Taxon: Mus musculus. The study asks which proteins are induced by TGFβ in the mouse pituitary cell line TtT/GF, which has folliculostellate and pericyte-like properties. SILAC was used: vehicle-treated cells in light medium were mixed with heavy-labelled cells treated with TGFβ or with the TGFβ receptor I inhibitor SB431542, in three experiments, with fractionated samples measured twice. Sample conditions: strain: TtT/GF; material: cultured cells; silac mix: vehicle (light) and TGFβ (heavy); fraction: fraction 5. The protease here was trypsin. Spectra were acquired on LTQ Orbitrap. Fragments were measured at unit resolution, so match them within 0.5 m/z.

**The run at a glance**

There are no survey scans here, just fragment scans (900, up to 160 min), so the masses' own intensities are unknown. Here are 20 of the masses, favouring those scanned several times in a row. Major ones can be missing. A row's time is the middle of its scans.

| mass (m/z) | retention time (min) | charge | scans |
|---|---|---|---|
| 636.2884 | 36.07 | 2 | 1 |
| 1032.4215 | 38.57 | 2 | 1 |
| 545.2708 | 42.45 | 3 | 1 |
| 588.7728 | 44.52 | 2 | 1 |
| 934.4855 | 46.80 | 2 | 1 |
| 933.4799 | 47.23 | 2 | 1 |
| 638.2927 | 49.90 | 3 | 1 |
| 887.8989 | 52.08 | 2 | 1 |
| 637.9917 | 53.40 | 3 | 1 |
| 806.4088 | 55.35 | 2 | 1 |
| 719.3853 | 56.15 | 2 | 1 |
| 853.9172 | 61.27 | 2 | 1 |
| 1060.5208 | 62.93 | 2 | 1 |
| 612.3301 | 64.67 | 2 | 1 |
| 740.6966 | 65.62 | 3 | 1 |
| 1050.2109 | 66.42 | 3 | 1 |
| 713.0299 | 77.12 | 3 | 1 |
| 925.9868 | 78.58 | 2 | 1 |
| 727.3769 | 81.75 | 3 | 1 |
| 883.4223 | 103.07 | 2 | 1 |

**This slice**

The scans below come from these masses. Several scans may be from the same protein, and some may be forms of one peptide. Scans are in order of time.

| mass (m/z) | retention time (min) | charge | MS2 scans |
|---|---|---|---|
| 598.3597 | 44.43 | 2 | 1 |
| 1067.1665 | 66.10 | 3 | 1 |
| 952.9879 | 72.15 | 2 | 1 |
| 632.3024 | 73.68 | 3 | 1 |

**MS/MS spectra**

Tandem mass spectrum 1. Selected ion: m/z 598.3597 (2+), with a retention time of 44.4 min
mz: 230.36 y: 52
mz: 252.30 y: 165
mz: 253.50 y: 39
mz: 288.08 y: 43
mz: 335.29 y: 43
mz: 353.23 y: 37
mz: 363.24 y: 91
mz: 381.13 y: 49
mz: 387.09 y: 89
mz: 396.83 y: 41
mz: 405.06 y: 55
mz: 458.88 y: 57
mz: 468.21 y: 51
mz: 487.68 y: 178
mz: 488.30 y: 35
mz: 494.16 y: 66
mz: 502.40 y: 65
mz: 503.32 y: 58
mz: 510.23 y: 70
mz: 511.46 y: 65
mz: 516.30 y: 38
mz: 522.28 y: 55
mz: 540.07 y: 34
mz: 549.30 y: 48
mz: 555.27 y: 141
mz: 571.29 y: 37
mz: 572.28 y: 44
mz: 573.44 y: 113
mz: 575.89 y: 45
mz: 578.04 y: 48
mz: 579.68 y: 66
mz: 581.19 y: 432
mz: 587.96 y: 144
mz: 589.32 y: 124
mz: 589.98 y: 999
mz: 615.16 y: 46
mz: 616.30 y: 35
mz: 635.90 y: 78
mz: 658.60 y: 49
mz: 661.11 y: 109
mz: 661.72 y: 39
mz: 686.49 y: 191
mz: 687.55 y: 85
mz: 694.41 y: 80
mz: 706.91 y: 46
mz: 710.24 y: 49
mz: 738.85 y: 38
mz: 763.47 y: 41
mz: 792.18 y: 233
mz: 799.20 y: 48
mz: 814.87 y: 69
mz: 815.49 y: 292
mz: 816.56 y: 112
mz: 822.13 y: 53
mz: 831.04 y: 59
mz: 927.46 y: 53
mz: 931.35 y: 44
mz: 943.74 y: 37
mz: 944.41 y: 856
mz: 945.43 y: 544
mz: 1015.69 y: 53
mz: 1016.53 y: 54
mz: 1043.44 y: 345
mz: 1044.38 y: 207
Assignment: R[Label:13C(6)]LPEAIEEVK[Label:13C(6)]
Certainty: 99%
Alternatives: none close
Assigned peaks:
y(2): 252.30
y(3)-H2O: 363.24
y(3): 381.13
b(4): 502.40
y(4): 510.23
b(5)-H2O: 555.27
b(5): 573.44
parent-H2O++: 589.32
b(6): 686.49
b(6) M+1: 687.55
y(6): 694.41
b(7): 815.49
b(7) M+1: 816.56
b(8)-NH3: 927.46
b(8): 944.41
b(8) M+1: 945.43
y(9)-NH3: 1016.53
b(9): 1043.44
b(9) M+1: 1044.38

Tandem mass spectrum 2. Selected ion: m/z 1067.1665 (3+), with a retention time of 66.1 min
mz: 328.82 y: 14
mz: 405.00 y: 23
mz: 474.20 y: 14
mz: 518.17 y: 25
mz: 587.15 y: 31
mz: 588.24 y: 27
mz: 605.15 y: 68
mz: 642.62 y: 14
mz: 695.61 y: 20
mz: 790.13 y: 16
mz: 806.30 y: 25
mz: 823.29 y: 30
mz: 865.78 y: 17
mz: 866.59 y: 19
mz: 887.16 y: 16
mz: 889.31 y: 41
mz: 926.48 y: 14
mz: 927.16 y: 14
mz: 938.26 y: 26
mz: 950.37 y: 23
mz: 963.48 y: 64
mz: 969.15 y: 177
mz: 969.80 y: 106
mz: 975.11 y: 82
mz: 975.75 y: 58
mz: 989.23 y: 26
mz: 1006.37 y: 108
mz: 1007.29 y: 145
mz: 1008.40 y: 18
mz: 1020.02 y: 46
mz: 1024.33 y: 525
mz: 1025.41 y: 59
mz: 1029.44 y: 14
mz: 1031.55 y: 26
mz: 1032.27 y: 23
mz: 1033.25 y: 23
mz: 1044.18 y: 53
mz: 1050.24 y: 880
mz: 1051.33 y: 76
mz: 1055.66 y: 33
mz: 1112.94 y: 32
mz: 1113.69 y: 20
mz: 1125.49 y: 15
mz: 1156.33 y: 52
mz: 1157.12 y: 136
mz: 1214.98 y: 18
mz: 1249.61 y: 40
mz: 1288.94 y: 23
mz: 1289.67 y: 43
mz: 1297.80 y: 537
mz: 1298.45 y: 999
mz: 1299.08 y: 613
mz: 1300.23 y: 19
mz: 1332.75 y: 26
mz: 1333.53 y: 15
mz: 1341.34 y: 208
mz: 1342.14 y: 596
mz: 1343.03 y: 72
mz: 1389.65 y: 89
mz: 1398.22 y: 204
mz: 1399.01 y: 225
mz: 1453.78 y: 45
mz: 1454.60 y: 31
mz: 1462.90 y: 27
Assignment: LYQLSPADSGEYVC[Carbamidomethyl]QVAGSSHPEHEASFK[Label:13C(6)]
Certainty: 99%
Alternatives: none close
Assigned peaks:
b(3): 405.00
b(4): 518.17
b(5): 605.15
y(8): 950.37
b(18)++: 969.80
y(27)+++ or b(9): 975.11
y(18)++: 1020.02
b(10): 1032.27
y(20)++: 1112.94
y(23)++: 1249.61
y(24)++: 1298.45
y(25)++: 1341.34
y(13): 1389.65
y(26)++ or b(26)-H2O++: 1398.22
b(26)-NH3++: 1399.01

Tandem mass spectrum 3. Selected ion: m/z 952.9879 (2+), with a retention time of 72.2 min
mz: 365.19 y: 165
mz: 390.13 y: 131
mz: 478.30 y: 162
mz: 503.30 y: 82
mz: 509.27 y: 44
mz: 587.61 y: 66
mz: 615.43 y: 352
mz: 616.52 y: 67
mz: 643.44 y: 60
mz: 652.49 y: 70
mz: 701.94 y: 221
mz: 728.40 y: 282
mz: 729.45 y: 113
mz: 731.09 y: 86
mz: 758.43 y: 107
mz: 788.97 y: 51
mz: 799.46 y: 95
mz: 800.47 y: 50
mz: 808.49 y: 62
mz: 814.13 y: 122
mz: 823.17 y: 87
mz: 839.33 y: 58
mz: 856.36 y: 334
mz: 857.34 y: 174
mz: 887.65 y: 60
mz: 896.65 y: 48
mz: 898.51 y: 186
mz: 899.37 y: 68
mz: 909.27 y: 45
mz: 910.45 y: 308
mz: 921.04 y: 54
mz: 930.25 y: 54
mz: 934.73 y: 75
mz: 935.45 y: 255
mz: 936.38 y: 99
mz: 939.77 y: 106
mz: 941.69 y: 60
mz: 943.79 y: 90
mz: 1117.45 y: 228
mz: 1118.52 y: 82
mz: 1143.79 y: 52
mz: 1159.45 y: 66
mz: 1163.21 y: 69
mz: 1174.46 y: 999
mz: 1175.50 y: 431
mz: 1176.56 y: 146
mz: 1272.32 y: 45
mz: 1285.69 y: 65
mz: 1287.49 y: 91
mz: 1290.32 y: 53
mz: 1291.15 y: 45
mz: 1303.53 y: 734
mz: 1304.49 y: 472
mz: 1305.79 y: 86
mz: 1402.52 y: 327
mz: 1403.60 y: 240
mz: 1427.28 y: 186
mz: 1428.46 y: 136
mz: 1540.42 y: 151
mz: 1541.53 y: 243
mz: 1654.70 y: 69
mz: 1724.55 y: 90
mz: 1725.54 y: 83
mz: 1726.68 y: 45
Assignment: MEEIVEGC[Carbamidomethyl]TGALHILAR[Label:13C(6)]
Certainty: 99%
Alternatives: none close
Assigned peaks:
y(3): 365.19
b(3): 390.13
y(4): 478.30
b(4): 503.30
y(11)++: 587.61
y(5): 615.43
y(5) M+1: 616.52
y(12)++: 652.49
y(13)++: 701.94
y(6): 728.40
y(6) M+1: 729.45
b(6): 731.09
y(14)++: 758.43
y(7): 799.46
y(7) M+1: 800.47
y(15)++: 823.17
y(8)-NH3: 839.33
y(8): 856.36
y(8) M+1: 857.34
y(16)++: 887.65
b(8)-H2O: 930.25
parent-H2O++: 943.79
y(10): 1117.45
y(10) M+1: 1118.52
b(11)-H2O: 1159.45
y(11): 1174.46
y(11) M+1: 1175.50
b(12)-H2O: 1272.32
y(12)-H2O: 1285.69
b(12): 1290.32
b(12) M+1: 1291.15
y(12): 1303.53
y(12) M+1: 1304.49
y(13): 1402.52
y(13) M+1: 1403.60
b(13): 1427.28
b(13) M+1: 1428.46
b(14): 1540.42
b(16): 1724.55
b(16) M+1: 1725.54

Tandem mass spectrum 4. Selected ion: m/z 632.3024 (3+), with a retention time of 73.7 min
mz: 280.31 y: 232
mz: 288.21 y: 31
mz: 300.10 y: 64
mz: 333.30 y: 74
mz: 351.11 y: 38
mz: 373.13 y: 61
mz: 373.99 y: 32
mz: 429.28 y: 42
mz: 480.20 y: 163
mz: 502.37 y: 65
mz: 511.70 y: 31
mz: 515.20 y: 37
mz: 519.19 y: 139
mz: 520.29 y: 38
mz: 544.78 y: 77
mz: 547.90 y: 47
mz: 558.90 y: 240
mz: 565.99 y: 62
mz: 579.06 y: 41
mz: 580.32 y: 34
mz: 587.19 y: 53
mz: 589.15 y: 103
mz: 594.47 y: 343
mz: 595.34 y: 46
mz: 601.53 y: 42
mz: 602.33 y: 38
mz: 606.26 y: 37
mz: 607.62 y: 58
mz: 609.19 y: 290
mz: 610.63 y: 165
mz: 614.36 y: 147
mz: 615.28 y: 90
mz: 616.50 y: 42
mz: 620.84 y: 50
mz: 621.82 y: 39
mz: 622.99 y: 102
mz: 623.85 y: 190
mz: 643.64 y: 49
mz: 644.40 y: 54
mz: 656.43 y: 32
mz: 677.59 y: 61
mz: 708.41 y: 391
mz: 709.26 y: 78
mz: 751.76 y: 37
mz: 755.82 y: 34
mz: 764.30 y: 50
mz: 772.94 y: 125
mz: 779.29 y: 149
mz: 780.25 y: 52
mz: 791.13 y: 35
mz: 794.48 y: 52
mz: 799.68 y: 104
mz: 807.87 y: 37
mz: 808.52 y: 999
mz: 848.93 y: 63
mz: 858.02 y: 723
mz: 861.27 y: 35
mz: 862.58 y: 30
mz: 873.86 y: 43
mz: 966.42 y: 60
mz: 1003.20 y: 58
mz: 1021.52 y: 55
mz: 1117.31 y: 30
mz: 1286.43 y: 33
Assignment: HSMNPFC[Carbamidomethyl]EIAVEEAVR[Label:13C(6)]
Certainty: 99%
Alternatives: none close
Assigned peaks:
y(2): 280.31
y(3): 351.11
y(4): 480.20
b(9)++: 558.90
b(10)++: 594.47
y(5): 609.19
y(6) or b(12)++: 708.41
b(13)++: 772.94
y(7): 779.29
y(7) M+1: 780.25
b(14)-H2O++ or b(14)-NH3++: 799.68
b(14)++: 808.52
b(15)++: 858.02
b(8): 1003.20
y(9): 1021.52
b(11): 1286.43

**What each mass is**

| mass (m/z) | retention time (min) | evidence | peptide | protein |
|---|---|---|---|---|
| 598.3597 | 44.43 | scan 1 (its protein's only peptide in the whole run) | R[Label:13C(6)]LPEAIEEVK[Label:13C(6)] | Grhpr (rests on one peptide) |
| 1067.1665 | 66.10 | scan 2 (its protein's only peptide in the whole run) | LYQLSPADSGEYVC[Carbamidomethyl]QVAGSSHPEHEASFK[Label:13C(6)] | Hspg2 (rests on one peptide) |
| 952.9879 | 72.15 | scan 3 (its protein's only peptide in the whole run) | MEEIVEGC[Carbamidomethyl]TGALHILAR[Label:13C(6)] | Ctnnb1 (or a close relative) (rests on one peptide) |
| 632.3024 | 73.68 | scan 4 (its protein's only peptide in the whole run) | HSMNPFC[Carbamidomethyl]EIAVEEAVR[Label:13C(6)] | Etfb (rests on one peptide) |